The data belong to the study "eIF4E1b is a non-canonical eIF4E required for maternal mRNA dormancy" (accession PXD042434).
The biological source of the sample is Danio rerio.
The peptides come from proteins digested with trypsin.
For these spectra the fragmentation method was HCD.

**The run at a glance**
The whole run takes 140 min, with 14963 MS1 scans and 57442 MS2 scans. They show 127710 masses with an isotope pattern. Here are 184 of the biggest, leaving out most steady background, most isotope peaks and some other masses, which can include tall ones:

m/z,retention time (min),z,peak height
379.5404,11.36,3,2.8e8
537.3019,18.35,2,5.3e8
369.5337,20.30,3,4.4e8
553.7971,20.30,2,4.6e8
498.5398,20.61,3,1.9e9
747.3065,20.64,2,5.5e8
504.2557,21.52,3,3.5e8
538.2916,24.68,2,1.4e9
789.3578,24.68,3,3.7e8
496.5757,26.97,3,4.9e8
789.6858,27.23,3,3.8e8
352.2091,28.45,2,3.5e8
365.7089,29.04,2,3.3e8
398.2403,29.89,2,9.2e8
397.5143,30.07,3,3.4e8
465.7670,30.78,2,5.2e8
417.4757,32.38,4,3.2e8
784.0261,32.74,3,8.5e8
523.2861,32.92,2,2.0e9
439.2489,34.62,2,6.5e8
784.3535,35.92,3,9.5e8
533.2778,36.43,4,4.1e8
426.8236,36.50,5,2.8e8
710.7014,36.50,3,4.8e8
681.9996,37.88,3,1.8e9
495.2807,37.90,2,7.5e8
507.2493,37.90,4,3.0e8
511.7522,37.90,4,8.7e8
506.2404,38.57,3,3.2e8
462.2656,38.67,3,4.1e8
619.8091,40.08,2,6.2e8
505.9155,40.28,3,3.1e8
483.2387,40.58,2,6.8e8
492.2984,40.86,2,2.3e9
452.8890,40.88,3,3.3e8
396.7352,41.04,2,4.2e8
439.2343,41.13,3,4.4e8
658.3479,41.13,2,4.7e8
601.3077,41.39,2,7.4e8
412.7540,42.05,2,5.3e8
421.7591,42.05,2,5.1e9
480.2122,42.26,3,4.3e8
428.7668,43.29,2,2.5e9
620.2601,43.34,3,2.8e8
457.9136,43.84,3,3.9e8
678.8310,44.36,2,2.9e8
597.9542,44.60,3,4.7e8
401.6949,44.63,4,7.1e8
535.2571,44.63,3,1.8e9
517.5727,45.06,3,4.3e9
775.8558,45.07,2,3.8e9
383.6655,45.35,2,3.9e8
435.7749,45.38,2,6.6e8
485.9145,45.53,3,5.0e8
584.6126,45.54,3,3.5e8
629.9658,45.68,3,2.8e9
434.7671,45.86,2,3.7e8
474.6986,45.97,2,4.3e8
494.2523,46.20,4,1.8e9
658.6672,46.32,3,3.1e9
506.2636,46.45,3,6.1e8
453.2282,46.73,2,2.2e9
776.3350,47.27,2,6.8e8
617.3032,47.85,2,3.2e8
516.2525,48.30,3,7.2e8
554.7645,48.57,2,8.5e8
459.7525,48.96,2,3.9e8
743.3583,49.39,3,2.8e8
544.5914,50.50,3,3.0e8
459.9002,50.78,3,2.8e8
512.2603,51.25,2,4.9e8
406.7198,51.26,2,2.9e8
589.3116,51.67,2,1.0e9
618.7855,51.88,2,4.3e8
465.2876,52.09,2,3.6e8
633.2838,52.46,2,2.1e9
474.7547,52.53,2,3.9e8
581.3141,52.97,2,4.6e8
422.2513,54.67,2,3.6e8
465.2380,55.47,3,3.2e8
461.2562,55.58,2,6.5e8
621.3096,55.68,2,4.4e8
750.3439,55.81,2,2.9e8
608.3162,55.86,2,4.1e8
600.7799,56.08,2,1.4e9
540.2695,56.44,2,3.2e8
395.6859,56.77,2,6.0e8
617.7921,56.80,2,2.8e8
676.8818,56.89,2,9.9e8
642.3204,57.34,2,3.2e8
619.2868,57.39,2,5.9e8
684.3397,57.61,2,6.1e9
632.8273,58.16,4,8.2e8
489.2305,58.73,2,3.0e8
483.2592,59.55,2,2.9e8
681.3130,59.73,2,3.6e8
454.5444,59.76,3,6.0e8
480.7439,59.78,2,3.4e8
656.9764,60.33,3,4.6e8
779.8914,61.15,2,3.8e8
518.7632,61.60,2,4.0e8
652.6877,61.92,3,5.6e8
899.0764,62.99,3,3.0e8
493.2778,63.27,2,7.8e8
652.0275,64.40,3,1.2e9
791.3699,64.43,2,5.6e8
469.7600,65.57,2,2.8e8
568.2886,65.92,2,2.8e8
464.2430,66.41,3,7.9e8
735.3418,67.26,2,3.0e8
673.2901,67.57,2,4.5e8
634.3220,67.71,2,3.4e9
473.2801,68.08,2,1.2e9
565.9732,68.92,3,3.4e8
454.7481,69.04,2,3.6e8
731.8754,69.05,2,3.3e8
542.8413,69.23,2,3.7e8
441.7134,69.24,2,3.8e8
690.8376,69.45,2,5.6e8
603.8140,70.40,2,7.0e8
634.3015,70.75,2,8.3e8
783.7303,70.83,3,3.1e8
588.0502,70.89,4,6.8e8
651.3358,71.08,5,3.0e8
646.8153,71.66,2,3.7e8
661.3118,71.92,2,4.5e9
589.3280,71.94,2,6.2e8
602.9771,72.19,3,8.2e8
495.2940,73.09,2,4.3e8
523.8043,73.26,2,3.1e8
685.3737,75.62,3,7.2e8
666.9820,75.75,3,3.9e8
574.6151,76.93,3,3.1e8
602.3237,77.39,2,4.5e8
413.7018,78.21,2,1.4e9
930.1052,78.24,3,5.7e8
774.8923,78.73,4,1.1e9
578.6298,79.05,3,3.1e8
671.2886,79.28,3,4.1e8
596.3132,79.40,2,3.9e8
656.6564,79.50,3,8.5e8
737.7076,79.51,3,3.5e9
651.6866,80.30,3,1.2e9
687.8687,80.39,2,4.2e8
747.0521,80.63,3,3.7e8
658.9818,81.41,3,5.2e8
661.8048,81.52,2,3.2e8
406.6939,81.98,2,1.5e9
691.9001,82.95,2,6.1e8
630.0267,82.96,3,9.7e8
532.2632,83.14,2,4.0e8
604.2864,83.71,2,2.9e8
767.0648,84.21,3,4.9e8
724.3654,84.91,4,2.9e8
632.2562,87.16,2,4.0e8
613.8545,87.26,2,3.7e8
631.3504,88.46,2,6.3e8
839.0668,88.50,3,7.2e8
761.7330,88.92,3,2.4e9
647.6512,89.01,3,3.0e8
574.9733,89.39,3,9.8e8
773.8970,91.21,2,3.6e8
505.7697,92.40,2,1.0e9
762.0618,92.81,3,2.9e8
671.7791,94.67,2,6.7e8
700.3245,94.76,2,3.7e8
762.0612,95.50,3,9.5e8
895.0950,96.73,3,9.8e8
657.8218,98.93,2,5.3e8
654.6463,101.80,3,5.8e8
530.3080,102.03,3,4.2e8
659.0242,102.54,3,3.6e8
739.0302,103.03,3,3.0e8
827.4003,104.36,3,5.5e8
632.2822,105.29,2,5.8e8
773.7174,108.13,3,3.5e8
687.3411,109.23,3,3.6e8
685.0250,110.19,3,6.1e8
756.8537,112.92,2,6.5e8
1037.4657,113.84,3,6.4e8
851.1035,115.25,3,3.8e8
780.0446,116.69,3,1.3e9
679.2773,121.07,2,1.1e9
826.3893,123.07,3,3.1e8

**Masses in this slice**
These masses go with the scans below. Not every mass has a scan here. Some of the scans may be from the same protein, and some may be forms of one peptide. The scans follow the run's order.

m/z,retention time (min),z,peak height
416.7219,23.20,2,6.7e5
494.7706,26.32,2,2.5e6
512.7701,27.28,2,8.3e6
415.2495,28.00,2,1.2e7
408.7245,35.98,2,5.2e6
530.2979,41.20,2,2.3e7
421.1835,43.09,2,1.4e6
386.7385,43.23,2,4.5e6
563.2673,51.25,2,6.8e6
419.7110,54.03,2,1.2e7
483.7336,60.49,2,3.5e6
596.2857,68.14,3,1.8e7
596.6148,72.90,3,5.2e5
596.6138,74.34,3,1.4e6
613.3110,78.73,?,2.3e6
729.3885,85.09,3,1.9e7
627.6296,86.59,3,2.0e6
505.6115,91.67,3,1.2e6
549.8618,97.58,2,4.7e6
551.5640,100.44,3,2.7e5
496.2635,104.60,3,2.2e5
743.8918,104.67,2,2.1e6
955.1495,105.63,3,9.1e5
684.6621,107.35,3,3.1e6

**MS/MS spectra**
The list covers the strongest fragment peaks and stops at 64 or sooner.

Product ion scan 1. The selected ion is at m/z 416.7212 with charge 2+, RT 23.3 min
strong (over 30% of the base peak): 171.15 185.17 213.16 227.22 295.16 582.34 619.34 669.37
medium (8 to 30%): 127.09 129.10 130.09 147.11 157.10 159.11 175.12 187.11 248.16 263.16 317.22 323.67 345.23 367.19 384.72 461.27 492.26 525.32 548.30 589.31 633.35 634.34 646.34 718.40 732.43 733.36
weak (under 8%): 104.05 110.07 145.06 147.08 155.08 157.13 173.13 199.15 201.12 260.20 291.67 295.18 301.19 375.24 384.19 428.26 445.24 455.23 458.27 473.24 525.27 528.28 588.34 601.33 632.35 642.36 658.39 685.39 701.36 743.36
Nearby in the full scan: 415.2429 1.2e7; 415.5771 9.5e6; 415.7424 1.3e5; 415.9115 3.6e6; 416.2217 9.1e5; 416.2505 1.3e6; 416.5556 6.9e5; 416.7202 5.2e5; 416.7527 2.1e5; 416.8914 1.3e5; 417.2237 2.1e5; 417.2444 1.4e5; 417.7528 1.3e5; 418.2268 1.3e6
Call: VSGPM[Oxidation]GIR
P(correct): 99%
From: Piwi-like protein 1 (piwil1, Q8UVX0)
Ions assigned:
ion	m/z
y1	175.12
y3	345.23
y4	492.26
y5	589.31
y5++	295.16
y6	646.34
y6++	323.67
y7++	367.19
b2	187.11
y4-CH4SO	428.26
y5-CH4SO	525.32
y5-CH4SO++	263.16
y6-CH4SO	582.34
y6-CH4SO++	291.67
y7-CH4SO	669.37
a2	159.11
immonium M	104.05

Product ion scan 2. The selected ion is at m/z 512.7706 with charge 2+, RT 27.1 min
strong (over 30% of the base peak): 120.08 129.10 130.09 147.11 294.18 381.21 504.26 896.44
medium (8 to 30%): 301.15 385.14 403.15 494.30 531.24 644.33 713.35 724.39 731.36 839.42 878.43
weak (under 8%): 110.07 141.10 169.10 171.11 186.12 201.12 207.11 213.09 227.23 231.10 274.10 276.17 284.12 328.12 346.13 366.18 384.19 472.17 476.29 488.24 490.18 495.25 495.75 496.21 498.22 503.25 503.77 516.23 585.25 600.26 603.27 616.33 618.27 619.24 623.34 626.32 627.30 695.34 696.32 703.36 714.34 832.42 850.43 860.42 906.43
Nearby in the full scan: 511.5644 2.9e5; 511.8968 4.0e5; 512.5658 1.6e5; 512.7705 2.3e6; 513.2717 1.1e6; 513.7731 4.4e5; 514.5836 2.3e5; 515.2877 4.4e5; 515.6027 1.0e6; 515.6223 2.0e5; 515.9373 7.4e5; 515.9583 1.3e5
Call: KGDTEISFK
P(correct): 99%
From: Piwi-like protein 1 (piwil1, Q8UVX0)
Ions assigned:
ion	m/z
y1	147.11
y2	294.18
y3	381.21
y4	494.30
y5	623.34
y6	724.39
y7	839.42
y8	896.44
b2	186.12
b3	301.15
b5	531.24
b6	644.33
b7	731.36
b7++	366.18
b8	878.43
y1-H2O	129.10
y1-NH3	130.09
y2-H2O	276.17
y4-H2O	476.29
b2-NH3	169.10
b3-NH3	284.12
b4-H2O	384.19
b6-H2O	626.32
b6-NH3	627.30
b7-H2O	713.35
b7-NH3	714.34
b8-H2O	860.42
a5	503.25
a6	616.33
a7	703.36
a8	850.43
prec-H2O++	503.77
prec-NH3++	504.26
int. IS	201.12
int. TE-H2O	213.09
int. TE	231.10
int. GDT	274.10
int. DTE-H2O	328.12
int. DTE	346.13
int. GDTE	403.15
immonium F	120.08

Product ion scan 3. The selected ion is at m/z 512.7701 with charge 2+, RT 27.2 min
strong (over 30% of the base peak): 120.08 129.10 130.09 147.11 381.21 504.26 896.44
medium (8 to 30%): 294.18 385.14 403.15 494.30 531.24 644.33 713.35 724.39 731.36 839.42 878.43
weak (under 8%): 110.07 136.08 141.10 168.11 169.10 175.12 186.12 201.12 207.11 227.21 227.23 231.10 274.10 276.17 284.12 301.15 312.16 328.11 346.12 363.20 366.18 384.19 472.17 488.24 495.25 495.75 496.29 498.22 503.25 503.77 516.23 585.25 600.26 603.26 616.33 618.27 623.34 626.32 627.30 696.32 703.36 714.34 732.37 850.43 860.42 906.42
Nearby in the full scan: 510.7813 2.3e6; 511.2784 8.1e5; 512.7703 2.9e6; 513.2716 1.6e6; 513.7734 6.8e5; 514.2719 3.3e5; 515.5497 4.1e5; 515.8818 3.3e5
Same precursor as scan 2 and at about the same time. Shared peaks include that scan's y1, y2, y3, y4, y5, y6, y7 and y8.
Call: KGDTEISFK
P(correct): 99%
From: Piwi-like protein 1 (piwil1, Q8UVX0)
Ions assigned:
ion	m/z
y1	147.11
y2	294.18
y3	381.21
y4	494.30
y5	623.34
y6	724.39
y7	839.42
y8	896.44
b2	186.12
b3	301.15
b5	531.24
b6	644.33
b7	731.36
b7++	366.18
b8	878.43
y1-H2O	129.10
y1-NH3	130.09
y2-H2O	276.17
y3-H2O	363.20
b2-H2O	168.11
b2-NH3	169.10
b3-NH3	284.12
b4-H2O	384.19
b6-H2O	626.32
b6-NH3	627.30
b7-H2O	713.35
b7-NH3	714.34
b8-H2O	860.42
a5	503.25
a6	616.33
a7	703.36
a8	850.43
prec-H2O++	503.77
prec-NH3++	504.26
int. IS	201.12
int. TE	231.10
int. GDT	274.10
int. DTE-H2O	328.11
int. DTE	346.12
int. GDTE	403.15
immonium F	120.08

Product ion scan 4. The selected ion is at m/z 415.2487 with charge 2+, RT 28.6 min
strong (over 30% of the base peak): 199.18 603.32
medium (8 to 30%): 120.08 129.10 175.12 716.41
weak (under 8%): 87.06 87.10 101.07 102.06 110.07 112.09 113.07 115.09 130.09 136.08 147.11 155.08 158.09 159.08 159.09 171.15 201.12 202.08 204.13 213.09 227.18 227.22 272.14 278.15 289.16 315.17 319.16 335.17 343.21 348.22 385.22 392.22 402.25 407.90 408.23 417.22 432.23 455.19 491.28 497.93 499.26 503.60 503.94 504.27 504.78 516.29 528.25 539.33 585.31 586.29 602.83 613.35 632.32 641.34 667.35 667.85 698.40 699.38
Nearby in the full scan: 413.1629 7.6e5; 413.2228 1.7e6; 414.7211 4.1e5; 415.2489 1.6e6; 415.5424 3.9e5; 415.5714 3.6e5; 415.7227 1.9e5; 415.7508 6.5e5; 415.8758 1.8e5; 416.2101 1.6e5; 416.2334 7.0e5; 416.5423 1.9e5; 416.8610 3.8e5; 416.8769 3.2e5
Call: LISNINR
P(correct): 99%
From: Piwi-like protein 1 (piwil1, Q8UVX0)
Ions assigned:
ion	m/z
y1	175.12
y2	289.16
y3	402.25
y4	516.29
y5	603.32
y6	716.41
b2	227.18
y1-NH3	158.09
y2-NH3	272.14
y3-NH3	385.22
y4-NH3	499.26
y5-H2O	585.31
y5-NH3	586.29
y6-H2O	698.40
y6-NH3	699.38
a2	199.18
int. IS	201.12
int. SN	202.08
int. ISN	315.17
immonium N	87.06
immonium R-NH3	112.09

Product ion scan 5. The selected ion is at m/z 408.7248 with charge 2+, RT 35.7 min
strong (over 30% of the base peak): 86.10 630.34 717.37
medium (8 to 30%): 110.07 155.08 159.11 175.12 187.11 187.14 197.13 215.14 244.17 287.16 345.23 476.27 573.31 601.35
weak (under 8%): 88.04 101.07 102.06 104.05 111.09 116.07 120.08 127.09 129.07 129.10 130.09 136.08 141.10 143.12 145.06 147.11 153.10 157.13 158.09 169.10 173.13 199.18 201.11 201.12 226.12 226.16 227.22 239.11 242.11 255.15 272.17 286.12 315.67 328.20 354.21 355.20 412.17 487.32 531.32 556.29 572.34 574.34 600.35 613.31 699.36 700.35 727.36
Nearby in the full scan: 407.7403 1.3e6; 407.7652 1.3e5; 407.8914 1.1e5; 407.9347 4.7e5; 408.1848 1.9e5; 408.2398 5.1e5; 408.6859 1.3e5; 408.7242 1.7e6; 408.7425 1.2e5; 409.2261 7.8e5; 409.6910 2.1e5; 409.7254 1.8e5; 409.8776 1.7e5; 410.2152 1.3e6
Against scan 1, this peptide measures about 15.99 Da lighter. The peaks in common include that scan's b2, y1 and y3. Moved by the same mass, divided by the ion's charge: that scan's y4 to 476.27, y5 to 573.31, y5++ to 287.16, y6 to 630.34, y6++ to 315.67.
Call: VSGPMGIR
P(correct): 99%
From: Piwi-like protein 1 (piwil1, Q8UVX0)
Ions assigned:
ion	m/z
y1	175.12
y3	345.23
y4	476.27
y5	573.31
y5++	287.16
y6	630.34
y6++	315.67
y7	717.37
b2	187.11
y1-NH3	158.09
y3-NH3	328.20
y5-NH3	556.29
y6-NH3	613.31
y7-H2O	699.36
y7-NH3	700.35
b2-H2O	169.10
b3-H2O	226.12
a2	159.11
int. GP-CO	127.09
int. SG	145.06
int. GP	155.08
int. SGP	242.11
int. GPM	286.12
immonium L/I	86.10
immonium M	104.05

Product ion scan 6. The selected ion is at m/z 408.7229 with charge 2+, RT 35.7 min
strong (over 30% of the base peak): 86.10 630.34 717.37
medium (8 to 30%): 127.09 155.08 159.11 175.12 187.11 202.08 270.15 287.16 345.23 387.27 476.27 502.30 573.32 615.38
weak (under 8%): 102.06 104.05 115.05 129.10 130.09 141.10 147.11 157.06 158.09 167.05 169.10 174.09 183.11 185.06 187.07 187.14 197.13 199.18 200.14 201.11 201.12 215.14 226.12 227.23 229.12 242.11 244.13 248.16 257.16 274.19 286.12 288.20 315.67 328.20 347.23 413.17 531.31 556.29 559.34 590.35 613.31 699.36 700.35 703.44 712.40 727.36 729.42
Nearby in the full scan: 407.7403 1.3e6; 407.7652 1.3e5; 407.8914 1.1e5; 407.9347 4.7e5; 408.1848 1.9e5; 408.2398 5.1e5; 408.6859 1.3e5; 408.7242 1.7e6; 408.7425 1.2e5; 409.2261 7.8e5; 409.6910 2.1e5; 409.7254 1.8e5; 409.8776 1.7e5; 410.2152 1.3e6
Same precursor as scan 5 and at about the same time. The peaks in common include that scan's y1, y3, y4, y5, y5++, y6, y6++ and y7.
Call: VSGPMGIR
P(correct): 99%
From: Piwi-like protein 1 (piwil1, Q8UVX0)
Ions assigned:
ion	m/z
y1	175.12
y2	288.20
y3	345.23
y4	476.27
y5	573.32
y5++	287.16
y6	630.34
y6++	315.67
y7	717.37
b2	187.11
b3	244.13
y1-NH3	158.09
y3-NH3	328.20
y5-NH3	556.29
y6-NH3	613.31
y7-H2O	699.36
y7-NH3	700.35
b2-H2O	169.10
b3-H2O	226.12
a2	159.11
int. GP-CO	127.09
int. GP	155.08
int. SGP	242.11
int. GPM	286.12
immonium L/I	86.10
immonium M	104.05

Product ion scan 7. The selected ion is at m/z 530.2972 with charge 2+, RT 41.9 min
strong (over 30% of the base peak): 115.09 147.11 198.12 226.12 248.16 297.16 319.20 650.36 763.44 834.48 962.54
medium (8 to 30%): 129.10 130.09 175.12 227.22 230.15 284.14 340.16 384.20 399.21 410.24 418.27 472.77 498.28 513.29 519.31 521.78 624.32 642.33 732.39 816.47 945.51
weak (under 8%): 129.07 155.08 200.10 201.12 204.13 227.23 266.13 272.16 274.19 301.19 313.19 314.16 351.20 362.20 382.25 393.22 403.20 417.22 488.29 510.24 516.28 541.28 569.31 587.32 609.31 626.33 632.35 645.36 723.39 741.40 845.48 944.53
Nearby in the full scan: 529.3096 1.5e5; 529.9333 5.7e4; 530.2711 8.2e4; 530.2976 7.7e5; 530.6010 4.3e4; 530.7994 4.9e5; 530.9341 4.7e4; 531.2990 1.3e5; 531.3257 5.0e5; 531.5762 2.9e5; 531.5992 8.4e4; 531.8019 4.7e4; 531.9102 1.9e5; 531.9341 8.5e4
Call: PQALMTVATK
P(correct): 99%
From: Piwi-like protein 1 (piwil1, Q8UVX0)
Ions assigned:
ion	m/z
y1	147.11
y2	248.16
y3	319.20
y4	418.27
y5	519.31
y6	650.36
y7	763.44
y8	834.48
y9	962.54
b2	226.12
b3	297.16
b4	410.24
b5	541.28
b6	642.33
b7	741.40
y1-H2O	129.10
y1-NH3	130.09
y2-H2O	230.15
y3-H2O	301.19
y6-H2O	632.35
y8-H2O	816.47
y9-H2O	944.53
y9-NH3	945.51
y9-H2O++	472.77
b4-NH3	393.22
b6-H2O	624.32
b7-H2O	723.39
a2	198.12
a4	382.25
a5	513.29
prec-NH3++	521.78
int. QA	200.10
int. TV	201.12
int. TVA	272.16
int. QAL	313.19
int. MTVA	403.20
int. ALMT	417.22

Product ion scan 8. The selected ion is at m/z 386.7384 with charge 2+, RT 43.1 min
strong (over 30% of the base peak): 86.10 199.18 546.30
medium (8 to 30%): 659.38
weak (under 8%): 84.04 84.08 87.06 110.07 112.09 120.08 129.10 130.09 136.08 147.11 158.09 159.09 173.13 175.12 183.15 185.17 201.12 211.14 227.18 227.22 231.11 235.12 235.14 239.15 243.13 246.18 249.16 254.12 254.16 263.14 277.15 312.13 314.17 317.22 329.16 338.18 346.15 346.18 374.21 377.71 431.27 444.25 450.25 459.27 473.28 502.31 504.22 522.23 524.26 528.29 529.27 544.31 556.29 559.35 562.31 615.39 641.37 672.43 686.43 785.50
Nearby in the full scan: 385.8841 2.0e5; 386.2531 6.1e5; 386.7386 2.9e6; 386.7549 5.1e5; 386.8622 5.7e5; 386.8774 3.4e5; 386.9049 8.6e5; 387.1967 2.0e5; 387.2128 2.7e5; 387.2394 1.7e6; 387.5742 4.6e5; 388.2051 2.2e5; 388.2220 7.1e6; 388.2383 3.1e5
Call: LLSLNGR
P(correct): 98%
From: Piwi-like protein 1 (piwil1, Q8UVX0)
Ions assigned:
ion	m/z
y1	175.12
y3	346.18
y4	459.27
y5	546.30
y6	659.38
b2	227.18
y1-NH3	158.09
y3-NH3	329.16
y5-H2O	528.29
y5-NH3	529.27
y6-H2O	641.37
a2	199.18
int. LS-CO	173.13
int. LS	201.12
immonium L/I	86.10
immonium N	87.06
immonium R-NH3	112.09

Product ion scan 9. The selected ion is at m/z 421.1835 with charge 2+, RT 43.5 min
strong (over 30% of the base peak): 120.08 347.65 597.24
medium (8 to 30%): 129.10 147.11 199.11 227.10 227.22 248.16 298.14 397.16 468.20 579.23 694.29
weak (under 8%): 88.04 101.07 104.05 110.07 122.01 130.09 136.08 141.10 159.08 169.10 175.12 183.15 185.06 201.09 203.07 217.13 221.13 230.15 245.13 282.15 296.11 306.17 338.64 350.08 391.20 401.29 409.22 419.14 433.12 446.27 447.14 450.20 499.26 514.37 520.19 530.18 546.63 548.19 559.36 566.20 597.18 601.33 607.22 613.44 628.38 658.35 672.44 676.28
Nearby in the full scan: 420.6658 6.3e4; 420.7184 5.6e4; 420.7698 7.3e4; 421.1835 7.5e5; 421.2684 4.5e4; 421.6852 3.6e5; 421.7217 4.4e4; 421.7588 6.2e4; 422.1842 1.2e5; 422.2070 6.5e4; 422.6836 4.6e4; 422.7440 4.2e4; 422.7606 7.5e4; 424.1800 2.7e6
Call: FPEAC[+45.9877]TK
P(correct): 90%
From: Piwi-like protein 1 (piwil1, Q8UVX0)
Ions assigned:
ion	m/z
y1	147.11
y2	248.16
y3	397.16
y4	468.20
y5	597.24
y6	694.29
y6++	347.65
b2	245.13
y1-H2O	129.10
y1-NH3	130.09
y2-H2O	230.15
y5-H2O	579.23
y6-H2O	676.28
y6-H2O++	338.64
a2	217.13
int. PE-CO	199.11
int. EA	201.09
int. PE	227.10
int. PEA	298.14
int. EAC[+45.9877]	350.08
int. PEAC[+45.9877]	447.14
int. PEAC[+45.9877]T	548.19
immonium F	120.08

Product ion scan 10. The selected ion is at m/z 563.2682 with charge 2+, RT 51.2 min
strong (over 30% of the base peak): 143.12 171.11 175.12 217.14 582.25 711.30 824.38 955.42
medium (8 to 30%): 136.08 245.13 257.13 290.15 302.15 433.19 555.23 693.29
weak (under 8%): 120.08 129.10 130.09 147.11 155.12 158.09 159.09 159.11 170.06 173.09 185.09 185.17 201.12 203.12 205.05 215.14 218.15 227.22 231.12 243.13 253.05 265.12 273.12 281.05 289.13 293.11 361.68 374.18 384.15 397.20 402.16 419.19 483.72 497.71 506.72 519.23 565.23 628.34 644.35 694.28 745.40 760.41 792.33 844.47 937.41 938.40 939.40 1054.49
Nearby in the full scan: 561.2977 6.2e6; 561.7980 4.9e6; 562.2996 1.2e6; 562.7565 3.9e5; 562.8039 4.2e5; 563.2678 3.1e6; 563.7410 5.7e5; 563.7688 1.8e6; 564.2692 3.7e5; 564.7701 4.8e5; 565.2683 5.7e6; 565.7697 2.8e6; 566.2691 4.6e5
Call: AVMIEYEDR
P(correct): 99%
From: Piwi-like protein 1 (piwil1, Q8UVX0)
Ions assigned:
ion	m/z
y1	175.12
y2	290.15
y3	419.19
y4	582.25
y5	711.30
y6	824.38
y7	955.42
y8	1054.49
b2	171.11
b3	302.15
y1-NH3	158.09
y2-NH3	273.12
y3-NH3	402.16
y4-NH3	565.23
y5-H2O	693.29
y5-NH3	694.28
y7-H2O	937.41
y7-NH3	938.40
y8-NH3++	519.23
a2	143.12
int. VM-CO	203.12
int. IE-CO	215.14
int. MI-CO	217.14
int. VM	231.12
int. IE	243.13
int. MI	245.13
int. EY-CO	265.12
int. EY	293.11
int. MIE	374.18
immonium Y	136.08

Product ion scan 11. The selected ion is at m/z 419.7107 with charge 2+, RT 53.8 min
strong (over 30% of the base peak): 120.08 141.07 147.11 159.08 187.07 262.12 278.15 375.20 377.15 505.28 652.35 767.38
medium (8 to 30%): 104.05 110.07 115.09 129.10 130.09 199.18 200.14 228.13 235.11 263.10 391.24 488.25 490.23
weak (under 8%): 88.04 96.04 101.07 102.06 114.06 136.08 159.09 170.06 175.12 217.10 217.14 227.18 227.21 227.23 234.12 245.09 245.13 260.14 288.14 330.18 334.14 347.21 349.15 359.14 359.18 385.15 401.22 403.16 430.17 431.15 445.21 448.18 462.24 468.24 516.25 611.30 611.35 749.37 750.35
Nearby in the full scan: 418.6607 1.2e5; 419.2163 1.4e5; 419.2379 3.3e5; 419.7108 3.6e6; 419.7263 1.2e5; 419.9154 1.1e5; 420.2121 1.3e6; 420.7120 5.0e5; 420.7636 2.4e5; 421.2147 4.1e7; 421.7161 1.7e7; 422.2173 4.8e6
Call: ADFNIMK
P(correct): 99%
From: Piwi-like protein 1 (piwil1, Q8UVX0)
Ions assigned:
ion	m/z
y1	147.11
y2	278.15
y3	391.24
y4	505.28
y5	652.35
y6	767.38
b2	187.07
b3	334.14
b4	448.18
y1-H2O	129.10
y1-NH3	130.09
y2-H2O	260.14
y4-NH3	488.25
y6-H2O	749.37
y6-NH3	750.35
b4-H2O	430.17
b4-NH3	431.15
a2	159.08
int. NI-CO	200.14
int. IM-CO	217.14
int. NI	228.13
int. FN-CO	234.12
int. DF-CO	235.11
int. IM	245.13
int. FN	262.12
int. DF	263.10
int. NIM	359.18
int. FNI	375.20
int. DFN	377.15
int. DFNI	490.23
immonium D	88.04
immonium M	104.05
immonium F	120.08

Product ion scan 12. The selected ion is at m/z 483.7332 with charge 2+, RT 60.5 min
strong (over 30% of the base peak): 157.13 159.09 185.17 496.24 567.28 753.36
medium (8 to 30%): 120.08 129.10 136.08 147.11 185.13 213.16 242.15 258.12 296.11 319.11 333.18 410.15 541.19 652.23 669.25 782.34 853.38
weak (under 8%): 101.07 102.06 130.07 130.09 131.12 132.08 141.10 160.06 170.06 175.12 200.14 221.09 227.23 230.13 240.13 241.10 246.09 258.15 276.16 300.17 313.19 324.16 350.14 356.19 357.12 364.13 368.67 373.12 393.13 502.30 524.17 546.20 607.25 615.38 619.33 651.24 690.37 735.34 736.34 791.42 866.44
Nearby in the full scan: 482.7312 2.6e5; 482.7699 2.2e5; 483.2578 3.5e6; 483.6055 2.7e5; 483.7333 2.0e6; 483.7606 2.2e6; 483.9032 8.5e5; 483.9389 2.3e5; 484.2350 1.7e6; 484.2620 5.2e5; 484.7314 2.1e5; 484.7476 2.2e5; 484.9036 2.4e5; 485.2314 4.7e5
Call: IALQMNC[+45.9877]K
P(correct): 90%
From: Piwi-like protein 1 (piwil1, Q8UVX0)
Ions assigned:
ion	m/z
y1	147.11
y2	296.11
y3	410.15
y4	541.19
y5	669.25
y6	782.34
y7	853.38
b2	185.13
y1-H2O	129.10
y1-NH3	130.09
y3-NH3	393.13
y4-NH3	524.17
y5-NH3	652.23
a2	157.13
int. ALQ	313.19
immonium Q	101.07

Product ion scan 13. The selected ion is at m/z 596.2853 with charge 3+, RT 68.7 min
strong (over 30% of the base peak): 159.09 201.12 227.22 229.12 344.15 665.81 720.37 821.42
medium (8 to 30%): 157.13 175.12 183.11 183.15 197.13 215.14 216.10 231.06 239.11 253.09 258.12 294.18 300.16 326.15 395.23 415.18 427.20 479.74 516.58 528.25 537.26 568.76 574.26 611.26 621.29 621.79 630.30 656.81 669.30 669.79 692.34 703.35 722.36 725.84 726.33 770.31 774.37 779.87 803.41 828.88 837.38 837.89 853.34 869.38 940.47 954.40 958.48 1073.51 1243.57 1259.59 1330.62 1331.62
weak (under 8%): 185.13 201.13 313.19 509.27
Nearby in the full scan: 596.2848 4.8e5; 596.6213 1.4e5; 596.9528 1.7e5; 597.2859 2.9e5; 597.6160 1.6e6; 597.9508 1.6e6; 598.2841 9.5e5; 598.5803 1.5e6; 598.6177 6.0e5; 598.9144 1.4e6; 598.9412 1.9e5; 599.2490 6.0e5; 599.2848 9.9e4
Call: IDDIAWDHTPNNTFK
P(correct): 99%
From: Piwi-like protein 1 (piwil1, Q8UVX0)
Ions assigned:
ion	m/z
y2	294.18
y3	395.23
y4	509.27
y6	720.37
y7	821.42
y8	958.48
y8++	479.74
y9	1073.51
y9++	537.26
y10	1259.59
y10++	630.30
y11	1330.62
y11++	665.81
y12++	722.36
y13++	779.87
y14++	837.38
b2	229.12
b3	344.15
y6-NH3	703.35
y7-H2O	803.41
y8-H2O	940.47
y9-H2O++	528.25
y10-H2O++	621.29
y10-NH3++	621.79
y11-H2O++	656.81
a2	201.12
int. IA-CO	157.13
int. IA	185.13
int. NT	216.10
int. DD	231.06
int. HT	239.11
int. DH	253.09
int. AW	258.12
int. DIA	300.16
int. PNN	326.15
int. TPNN	427.20
int. PNNTF	574.26
immonium W	159.09
y14++ iso1	837.89
y11 iso1	1331.62

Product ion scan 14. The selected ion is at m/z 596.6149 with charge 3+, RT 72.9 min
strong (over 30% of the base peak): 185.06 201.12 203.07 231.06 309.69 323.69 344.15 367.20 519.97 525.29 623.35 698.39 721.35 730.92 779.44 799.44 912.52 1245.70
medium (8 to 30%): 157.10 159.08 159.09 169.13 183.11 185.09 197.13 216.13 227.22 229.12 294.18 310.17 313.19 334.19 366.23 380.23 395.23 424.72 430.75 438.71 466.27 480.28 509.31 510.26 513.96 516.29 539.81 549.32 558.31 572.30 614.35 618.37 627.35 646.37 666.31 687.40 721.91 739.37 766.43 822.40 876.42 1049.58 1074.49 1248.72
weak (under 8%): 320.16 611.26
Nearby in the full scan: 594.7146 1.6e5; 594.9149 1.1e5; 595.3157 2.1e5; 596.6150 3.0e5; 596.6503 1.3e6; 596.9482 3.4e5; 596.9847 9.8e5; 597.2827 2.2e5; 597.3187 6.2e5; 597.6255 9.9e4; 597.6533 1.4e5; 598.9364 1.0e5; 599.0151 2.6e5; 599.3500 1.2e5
Against scan 13, the neutral mass is about 0.99 Da heavier. The peaks in common include that scan's b2, b3, y2 and y3. Shifted by that mass, divided by the ion's charge: that scan's y4 to 510.26, y6 to 721.35, y7 to 822.40, y9 to 1074.49, y11++ to 666.31.
Call: IDDIAWDHTPNN[Deamidated]TFK
P(correct): 75%
Lower-ranked matches: IDDIAWDHTPN[Deamidated]NTFK 15%
The site of the modification is ambiguous.
From: Piwi-like protein 1 (piwil1, Q8UVX0)
Ions assigned, taking the likeliest candidate:
ion	m/z
y2	294.18
y3	395.23
y4	510.26
y6	721.35
y7	822.40
y9	1074.49
y11++	666.31
b2	229.12
b3	344.15
a2	201.12
immonium W	159.09

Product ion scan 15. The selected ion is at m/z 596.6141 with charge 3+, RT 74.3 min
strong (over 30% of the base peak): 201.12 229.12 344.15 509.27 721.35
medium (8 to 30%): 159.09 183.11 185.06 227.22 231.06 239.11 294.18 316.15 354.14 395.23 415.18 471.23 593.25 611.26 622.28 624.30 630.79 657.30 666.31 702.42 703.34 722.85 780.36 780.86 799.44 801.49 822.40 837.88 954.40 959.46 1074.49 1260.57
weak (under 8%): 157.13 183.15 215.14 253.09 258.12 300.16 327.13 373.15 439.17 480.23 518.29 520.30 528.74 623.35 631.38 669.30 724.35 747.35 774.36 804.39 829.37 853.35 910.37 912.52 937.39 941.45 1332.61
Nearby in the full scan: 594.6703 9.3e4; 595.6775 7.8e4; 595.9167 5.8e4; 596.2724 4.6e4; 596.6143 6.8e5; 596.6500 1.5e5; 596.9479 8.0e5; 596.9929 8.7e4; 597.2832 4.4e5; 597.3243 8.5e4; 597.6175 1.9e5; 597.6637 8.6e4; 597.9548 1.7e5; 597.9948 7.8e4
Relative to scan 13, the neutral mass is about 0.99 Da heavier. The peaks in common include scan 13's b2, b3, y2, y3 and y4. Moved by the same mass, divided by the ion's charge: that scan's y6 to 721.35, y7 to 822.40, y8 to 959.46, y8++ to 480.23, y9 to 1074.49.
Call: IDDIAWDHTPN[Deamidated]NTFK
P(correct): 90%
Lower-ranked matches: IDDIAWDHTPNN[Deamidated]TFK 10%
The site of the modification is ambiguous.
From: Piwi-like protein 1 (piwil1, Q8UVX0)
Ions assigned, taking the likeliest candidate:
ion	m/z
y2	294.18
y3	395.23
y4	509.27
y5	624.30
y6	721.35
y7	822.40
y8	959.46
y8++	480.23
y9	1074.49
y10	1260.57
y10++	630.79
y11++	666.31
y12++	722.85
y13++	780.36
y14++	837.88
b2	229.12
b3	344.15
b7	829.37
y6-H2O	703.34
y7-H2O	804.39
y8-H2O	941.45
y8-H2O++	471.23
y9-H2O++	528.74
y11-H2O++	657.30
a2	201.12
a3	316.15
int. DD	231.06
int. HT	239.11
int. DH	253.09
int. AW	258.12
int. DIA	300.16
int. PN[Deamidated]N	327.13
int. DHT	354.14
int. AWD	373.15
int. DDIA	415.18
int. WDH	439.17
immonium W	159.09
y13++ iso1	780.86

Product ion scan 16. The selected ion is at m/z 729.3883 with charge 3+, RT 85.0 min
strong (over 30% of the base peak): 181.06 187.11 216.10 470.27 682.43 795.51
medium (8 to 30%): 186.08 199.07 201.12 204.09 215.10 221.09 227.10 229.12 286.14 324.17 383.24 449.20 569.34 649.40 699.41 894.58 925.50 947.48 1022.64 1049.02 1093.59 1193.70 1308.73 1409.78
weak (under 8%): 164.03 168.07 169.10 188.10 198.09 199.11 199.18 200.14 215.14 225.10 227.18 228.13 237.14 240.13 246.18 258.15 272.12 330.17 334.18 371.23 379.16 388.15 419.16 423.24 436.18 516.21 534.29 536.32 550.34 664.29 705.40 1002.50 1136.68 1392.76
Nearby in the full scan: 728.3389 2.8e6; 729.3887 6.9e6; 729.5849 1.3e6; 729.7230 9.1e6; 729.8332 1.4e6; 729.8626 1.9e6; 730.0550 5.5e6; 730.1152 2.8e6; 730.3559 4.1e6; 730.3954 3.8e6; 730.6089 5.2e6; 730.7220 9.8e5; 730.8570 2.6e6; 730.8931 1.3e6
Call: SQYGLDITDGNQVLLVSHVK
P(correct): 99%
From: Piwi-like protein 1 (piwil1, Q8UVX0)
Ions assigned:
ion	m/z
y2	246.18
y3	383.24
y4	470.27
y5	569.34
y6	682.43
y7	795.51
y8	894.58
y9	1022.64
y10	1136.68
y11	1193.70
y12	1308.73
y13	1409.78
y13++	705.40
b2	216.10
b3	379.16
b4	436.18
b6	664.29
y13-NH3	1392.76
b2-H2O	198.09
b2-NH3	199.07
b4-NH3	419.16
a2	188.10
int. VS-H2O	169.10
int. VS	187.11
int. LL-CO	199.18
int. QV-CO	200.14
int. LD-CO	201.12
int. IT	215.14
int. YG	221.09
int. SH	225.10
int. LL	227.18
int. QV	228.13
int. LD	229.12
int. HV	237.14
int. GLD	286.14
int. VSH	324.17
int. DIT	330.17
int. YGL	334.18
int. TDGN	388.15
int. VSHV	423.24
int. YGLD	449.20

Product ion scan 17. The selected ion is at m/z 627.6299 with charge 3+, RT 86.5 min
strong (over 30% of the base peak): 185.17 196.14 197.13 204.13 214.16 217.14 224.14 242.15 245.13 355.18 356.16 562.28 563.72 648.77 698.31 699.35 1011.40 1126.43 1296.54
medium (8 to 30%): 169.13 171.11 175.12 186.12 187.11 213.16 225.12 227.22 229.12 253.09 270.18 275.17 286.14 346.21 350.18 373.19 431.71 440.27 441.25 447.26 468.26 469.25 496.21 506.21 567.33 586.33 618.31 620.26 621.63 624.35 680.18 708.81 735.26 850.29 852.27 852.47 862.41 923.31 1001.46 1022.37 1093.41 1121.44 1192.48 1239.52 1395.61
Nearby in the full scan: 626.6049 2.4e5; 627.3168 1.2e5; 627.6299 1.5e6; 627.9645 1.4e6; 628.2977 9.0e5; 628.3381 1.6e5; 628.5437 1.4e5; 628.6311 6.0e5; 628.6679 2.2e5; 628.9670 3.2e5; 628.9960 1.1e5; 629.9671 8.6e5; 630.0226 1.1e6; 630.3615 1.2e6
Call: QLMIVGIDC[+45.9877]YHDTAAGK
P(correct): 90%
From: Piwi-like protein 1 (piwil1, Q8UVX0)
Ions assigned:
ion	m/z
y2	204.13
y3	275.17
y4	346.21
y5	447.26
y6	562.28
y7	699.35
y7++	350.18
y8	862.41
y8++	431.71
y9	1011.40
y9++	506.21
y10	1126.43
y10++	563.72
y11	1239.52
y11++	620.26
y12	1296.54
y12++	648.77
y13	1395.61
y13++	698.31
b2	242.15
b3	373.19
y2-H2O	186.12
y2-NH3	187.11
b2-H2O	224.14
b2-NH3	225.12
b3-H2O	355.18
b3-NH3	356.16
b4-H2O	468.26
b4-NH3	469.25
b5-H2O	567.33
b6-H2O	624.35
b8-H2O	852.47
b9-H2O	1001.46
b12-H2O++	708.81
a2	214.16
prec-H2O+++	621.63
int. GI	171.11
int. IV-CO	185.17
int. IV	213.16
int. LM-CO	217.14
int. ID	229.12
int. LM	245.13
int. HD	253.09
int. IVG	270.18
int. GID	286.14

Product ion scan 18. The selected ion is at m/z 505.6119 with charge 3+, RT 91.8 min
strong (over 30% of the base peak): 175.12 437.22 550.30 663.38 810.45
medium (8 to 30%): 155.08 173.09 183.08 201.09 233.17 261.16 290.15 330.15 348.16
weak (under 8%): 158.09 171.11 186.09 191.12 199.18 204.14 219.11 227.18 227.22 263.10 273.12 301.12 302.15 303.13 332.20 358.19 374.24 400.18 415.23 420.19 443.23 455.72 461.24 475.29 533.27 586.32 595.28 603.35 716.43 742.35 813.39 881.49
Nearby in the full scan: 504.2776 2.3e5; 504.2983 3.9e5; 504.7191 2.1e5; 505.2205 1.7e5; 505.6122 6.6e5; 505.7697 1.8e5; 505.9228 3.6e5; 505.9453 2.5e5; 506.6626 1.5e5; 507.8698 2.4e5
Call: NADVAQSLLQTLNK
P(correct): 90%
From: Piwi-like protein 1 (piwil1, Q8UVX0)
Ions assigned:
ion	m/z
y2	261.16
y3	374.24
y4	475.29
y5	603.35
y6	716.43
b2	186.09
b3	301.12
b4	400.18
y5-NH3	586.32
a2	158.09
a3	273.12
Apparently also in the isolation window: EAFLLFDR (2+), giving y1 175.12, b2 201.09, y2 290.15, b3 348.16, y3 437.22, b4 461.24, y4 550.30, y5 663.38, y6 810.45, y7 881.49

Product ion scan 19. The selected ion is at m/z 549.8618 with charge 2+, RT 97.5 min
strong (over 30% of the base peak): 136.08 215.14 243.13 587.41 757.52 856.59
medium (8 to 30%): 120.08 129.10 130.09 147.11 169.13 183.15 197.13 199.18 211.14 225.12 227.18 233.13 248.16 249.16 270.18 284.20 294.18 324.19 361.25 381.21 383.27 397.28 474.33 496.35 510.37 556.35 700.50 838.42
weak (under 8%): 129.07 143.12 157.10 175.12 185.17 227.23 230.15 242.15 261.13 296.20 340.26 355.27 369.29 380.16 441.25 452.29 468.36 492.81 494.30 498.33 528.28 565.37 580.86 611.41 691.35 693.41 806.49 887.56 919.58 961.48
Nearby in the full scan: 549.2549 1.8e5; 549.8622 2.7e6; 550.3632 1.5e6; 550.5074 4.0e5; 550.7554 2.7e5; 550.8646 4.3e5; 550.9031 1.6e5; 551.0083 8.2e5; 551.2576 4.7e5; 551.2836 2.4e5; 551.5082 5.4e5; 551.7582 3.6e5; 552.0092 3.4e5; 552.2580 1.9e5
Call: ELVGLIILTK
P(correct): 99%
From: Piwi-like protein 1 (piwil1, Q8UVX0)
Ions assigned:
ion	m/z
y1	147.11
y2	248.16
y3	361.25
y4	474.33
y5	587.41
y6	700.50
y7	757.52
y8	856.59
b2	243.13
y1-H2O	129.10
y1-NH3	130.09
y2-H2O	230.15
b2-H2O	225.12
b3-H2O	324.19
b4-H2O	381.21
b5-H2O	494.30
a2	215.14
int. VG	157.10
int. LI-CO	199.18
int. LI	227.18
int. LVG	270.18
int. GLI	284.20
int. LII	340.26
int. LVGL	383.27
int. GLII	397.28
Apparently also in the isolation window: M[Oxidation]LFYSFFK (2+), giving b2 261.13, y2 294.18, y3 441.25, y4 528.28, y5 691.35, y6 838.42

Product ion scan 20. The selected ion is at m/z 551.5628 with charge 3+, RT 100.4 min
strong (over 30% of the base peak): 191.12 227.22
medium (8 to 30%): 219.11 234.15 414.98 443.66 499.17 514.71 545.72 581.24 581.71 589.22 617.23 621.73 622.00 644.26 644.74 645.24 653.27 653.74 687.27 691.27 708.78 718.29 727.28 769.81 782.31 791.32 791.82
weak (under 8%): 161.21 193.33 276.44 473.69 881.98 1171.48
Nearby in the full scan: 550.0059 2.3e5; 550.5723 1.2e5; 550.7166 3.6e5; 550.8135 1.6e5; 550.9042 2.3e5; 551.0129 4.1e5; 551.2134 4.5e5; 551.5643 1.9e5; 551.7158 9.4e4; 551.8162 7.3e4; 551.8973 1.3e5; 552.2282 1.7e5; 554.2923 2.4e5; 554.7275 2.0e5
Call: AFEYNPWTADWSK plus a calcium ion in place of two protons (+37.947 Da), site not determined
P(correct): 40%
From: Piwi-like protein 1 (piwil1, Q8UVX0), if the peptide is right
Ions assigned:
ion	m/z
y2	234.15
y8++	514.71
y10++	653.27
y12++	791.32
b2	219.11
y6-H2O	727.28
y10-H2O++	644.26
y11-H2O++	708.78
y12-H2O++	782.31
a2	191.12

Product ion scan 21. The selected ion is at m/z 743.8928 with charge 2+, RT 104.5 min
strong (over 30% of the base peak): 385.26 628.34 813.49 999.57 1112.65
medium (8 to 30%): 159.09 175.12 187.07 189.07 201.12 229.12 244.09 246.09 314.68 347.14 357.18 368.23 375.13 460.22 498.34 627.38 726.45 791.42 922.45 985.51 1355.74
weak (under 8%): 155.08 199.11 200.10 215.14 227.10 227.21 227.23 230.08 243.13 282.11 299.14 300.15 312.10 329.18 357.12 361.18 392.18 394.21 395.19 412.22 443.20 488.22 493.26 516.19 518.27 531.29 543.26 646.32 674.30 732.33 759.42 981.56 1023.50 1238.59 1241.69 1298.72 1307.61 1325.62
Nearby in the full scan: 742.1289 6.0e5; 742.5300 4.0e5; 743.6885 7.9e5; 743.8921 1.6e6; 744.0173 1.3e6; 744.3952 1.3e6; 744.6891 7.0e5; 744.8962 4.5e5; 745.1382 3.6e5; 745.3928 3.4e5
Call: MGGELWSVEIPLR
P(correct): 99%
From: Piwi-like protein 1 (piwil1, Q8UVX0)
Ions assigned:
ion	m/z
y1	175.12
y3	385.26
y4	498.34
y5	627.38
y6	726.45
y7	813.49
y8	999.57
y9	1112.65
y10	1241.69
y11	1298.72
y12	1355.74
b2	189.07
b3	246.09
b4	375.13
b5	488.22
b6	674.30
y3-NH3	368.23
y8-H2O	981.56
b4-H2O	357.12
a4	347.14
a5	460.22
int. GE	187.07
int. VE-CO	201.12
int. EL-CO	215.14
int. VE	229.12
int. EL	243.13
int. GGE	244.09
int. GEL	300.15
int. GGEL	357.18
immonium W	159.09
Apparently also in the isolation window: AQFQQELANITPEIQANWK (3+), giving b2 200.10, y4 518.27, b6 732.33, y6 759.42, y8 985.51

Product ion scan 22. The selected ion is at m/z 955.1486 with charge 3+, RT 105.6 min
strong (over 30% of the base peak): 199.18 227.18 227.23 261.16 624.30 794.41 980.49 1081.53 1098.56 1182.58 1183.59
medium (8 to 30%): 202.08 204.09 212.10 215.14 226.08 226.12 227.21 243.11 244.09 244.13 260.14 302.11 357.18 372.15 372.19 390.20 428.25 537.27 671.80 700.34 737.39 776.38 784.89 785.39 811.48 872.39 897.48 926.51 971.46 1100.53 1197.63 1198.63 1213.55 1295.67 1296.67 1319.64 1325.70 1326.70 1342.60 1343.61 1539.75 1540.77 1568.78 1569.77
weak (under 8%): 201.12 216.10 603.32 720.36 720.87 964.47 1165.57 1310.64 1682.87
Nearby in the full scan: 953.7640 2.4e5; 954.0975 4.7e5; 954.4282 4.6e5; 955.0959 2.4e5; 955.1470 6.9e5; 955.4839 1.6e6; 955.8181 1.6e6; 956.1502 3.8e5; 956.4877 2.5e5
Call: LISNINRN[Deamidated]GDVQNELTTWGLSFENK
P(correct): 98%
From: Piwi-like protein 1 (piwil1, Q8UVX0)
Ions assigned:
ion	m/z
y2	261.16
y3	390.20
y4	537.27
y5	624.30
y6	737.39
y7	794.41
y8	980.49
y9	1081.53
y10	1182.58
y11	1295.67
b2	227.18
b4	428.25
b7	811.48
b8	926.51
b10	1098.56
b11	1197.63
b14	1568.78
b14++	784.89
y2-NH3	244.13
y3-H2O	372.19
a2	199.18
a14	1540.77
int. IS	201.12
int. SN	202.08
int. LT	215.14
int. NE-CO	216.10
int. NE-H2O	226.08
int. QN	243.11
int. NE	244.09
int. NEL	357.18
int. QNE	372.15
b14++ iso1	785.39
y10 iso1	1183.59
b11 iso1	1198.63
y11 iso1	1296.67
b14 iso1	1569.77

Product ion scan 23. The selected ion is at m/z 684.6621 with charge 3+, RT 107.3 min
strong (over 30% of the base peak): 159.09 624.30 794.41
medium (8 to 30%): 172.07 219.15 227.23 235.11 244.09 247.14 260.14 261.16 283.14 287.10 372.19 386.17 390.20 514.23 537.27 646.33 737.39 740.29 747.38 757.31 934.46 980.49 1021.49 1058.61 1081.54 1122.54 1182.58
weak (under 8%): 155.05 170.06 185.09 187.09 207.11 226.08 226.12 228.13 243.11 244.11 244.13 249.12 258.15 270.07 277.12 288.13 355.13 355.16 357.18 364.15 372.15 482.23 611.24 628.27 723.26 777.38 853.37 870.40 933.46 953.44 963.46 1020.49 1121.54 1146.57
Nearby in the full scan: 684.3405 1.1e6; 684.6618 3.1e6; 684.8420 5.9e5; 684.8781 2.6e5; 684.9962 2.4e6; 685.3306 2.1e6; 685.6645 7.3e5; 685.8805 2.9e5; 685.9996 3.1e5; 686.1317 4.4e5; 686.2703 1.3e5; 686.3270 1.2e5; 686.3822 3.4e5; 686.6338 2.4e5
Relative to scan 22, the neutral mass is about 811.46 Da lighter. The peaks in common include that scan's y3, y4, y5, y6, y7, y8, y9 and y10. Shifted by that mass: scan 22's b10 to 287.10 (b3 here), b11 to 386.17 (b4 here), b14 to 757.31 (b7 here).
Call: NGDVQNELTTWGLSFENK
P(correct): 99%
From: Piwi-like protein 1 (piwil1, Q8UVX0)
Ions assigned:
ion	m/z
y2	261.16
y3	390.20
y4	537.27
y5	624.30
y6	737.39
y7	794.41
y8	980.49
y9	1081.54
y10	1182.58
b2	172.07
b3	287.10
b4	386.17
b5	514.23
b6	628.27
b7	757.31
b8	870.40
y2-NH3	244.13
y3-H2O	372.19
y7-NH3	777.38
y8-NH3	963.46
y8-NH3++	482.23
b2-NH3	155.05
b3-NH3	270.07
b6-NH3	611.24
b7-NH3	740.29
b8-NH3	853.37
b9-H2O	953.44
int. SF-CO	207.11
int. NE-H2O	226.08
int. VQ	228.13
int. SF	235.11
int. QN	243.11
int. NE	244.09
int. WG	244.11
int. FE-CO	249.12
int. GLS	258.15
int. TW-CO	260.14
int. FE	277.12
int. TW	288.13
int. NEL	357.18
int. SFE	364.15
int. QNE	372.15
immonium W	159.09

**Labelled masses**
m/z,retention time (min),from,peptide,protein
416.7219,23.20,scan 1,VSGPM[Oxidation]GIR,piwil1
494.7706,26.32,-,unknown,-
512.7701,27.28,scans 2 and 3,KGDTEISFK,piwil1
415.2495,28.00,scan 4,LISNINR,piwil1
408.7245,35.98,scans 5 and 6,VSGPMGIR,piwil1
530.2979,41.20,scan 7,PQALMTVATK,piwil1
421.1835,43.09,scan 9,FPEAC[+45.9877]TK,piwil1
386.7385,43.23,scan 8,LLSLNGR,piwil1
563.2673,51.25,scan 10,AVMIEYEDR,piwil1
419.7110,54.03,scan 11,ADFNIMK,piwil1
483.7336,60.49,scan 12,IALQMNC[+45.9877]K,piwil1
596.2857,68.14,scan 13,IDDIAWDHTPNNTFK,piwil1
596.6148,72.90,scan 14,IDDIAWDHTPNN[Deamidated]TFK (site uncertain),piwil1
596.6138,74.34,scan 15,IDDIAWDHTPN[Deamidated]NTFK (site uncertain),piwil1
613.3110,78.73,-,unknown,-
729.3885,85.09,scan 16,SQYGLDITDGNQVLLVSHVK,piwil1
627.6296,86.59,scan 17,QLMIVGIDC[+45.9877]YHDTAAGK,piwil1
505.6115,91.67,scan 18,NADVAQSLLQTLNK,piwil1
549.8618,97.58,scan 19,ELVGLIILTK,piwil1
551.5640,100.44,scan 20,"AFEYNPWTADWSK, carrying a calcium ion in place of two protons (+37.947 Da) at an undetermined site (only a guess)","piwil1, if the peptide is right"
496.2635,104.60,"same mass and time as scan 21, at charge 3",MGGELWSVEIPLR,piwil1
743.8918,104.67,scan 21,MGGELWSVEIPLR,piwil1
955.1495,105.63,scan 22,LISNINRN[Deamidated]GDVQNELTTWGLSFENK,piwil1
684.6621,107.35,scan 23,NGDVQNELTTWGLSFENK,piwil1

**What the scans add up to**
- Scans 1, 2, 3, 4, 5, 6, 7, 8, 9, 10, 11, 12, 13, 14, 15, 16, 17, 18, 19, 21, 22 and 23: 17 peptides of Piwi-like protein 1 (piwil1, Q8UVX0). These scans cover residues 293-309, 317-340, 345-364, 395-401, 421-452, 501-522, 526-534 and 591-638 of its 858 residues. Scan 20 may belong here too.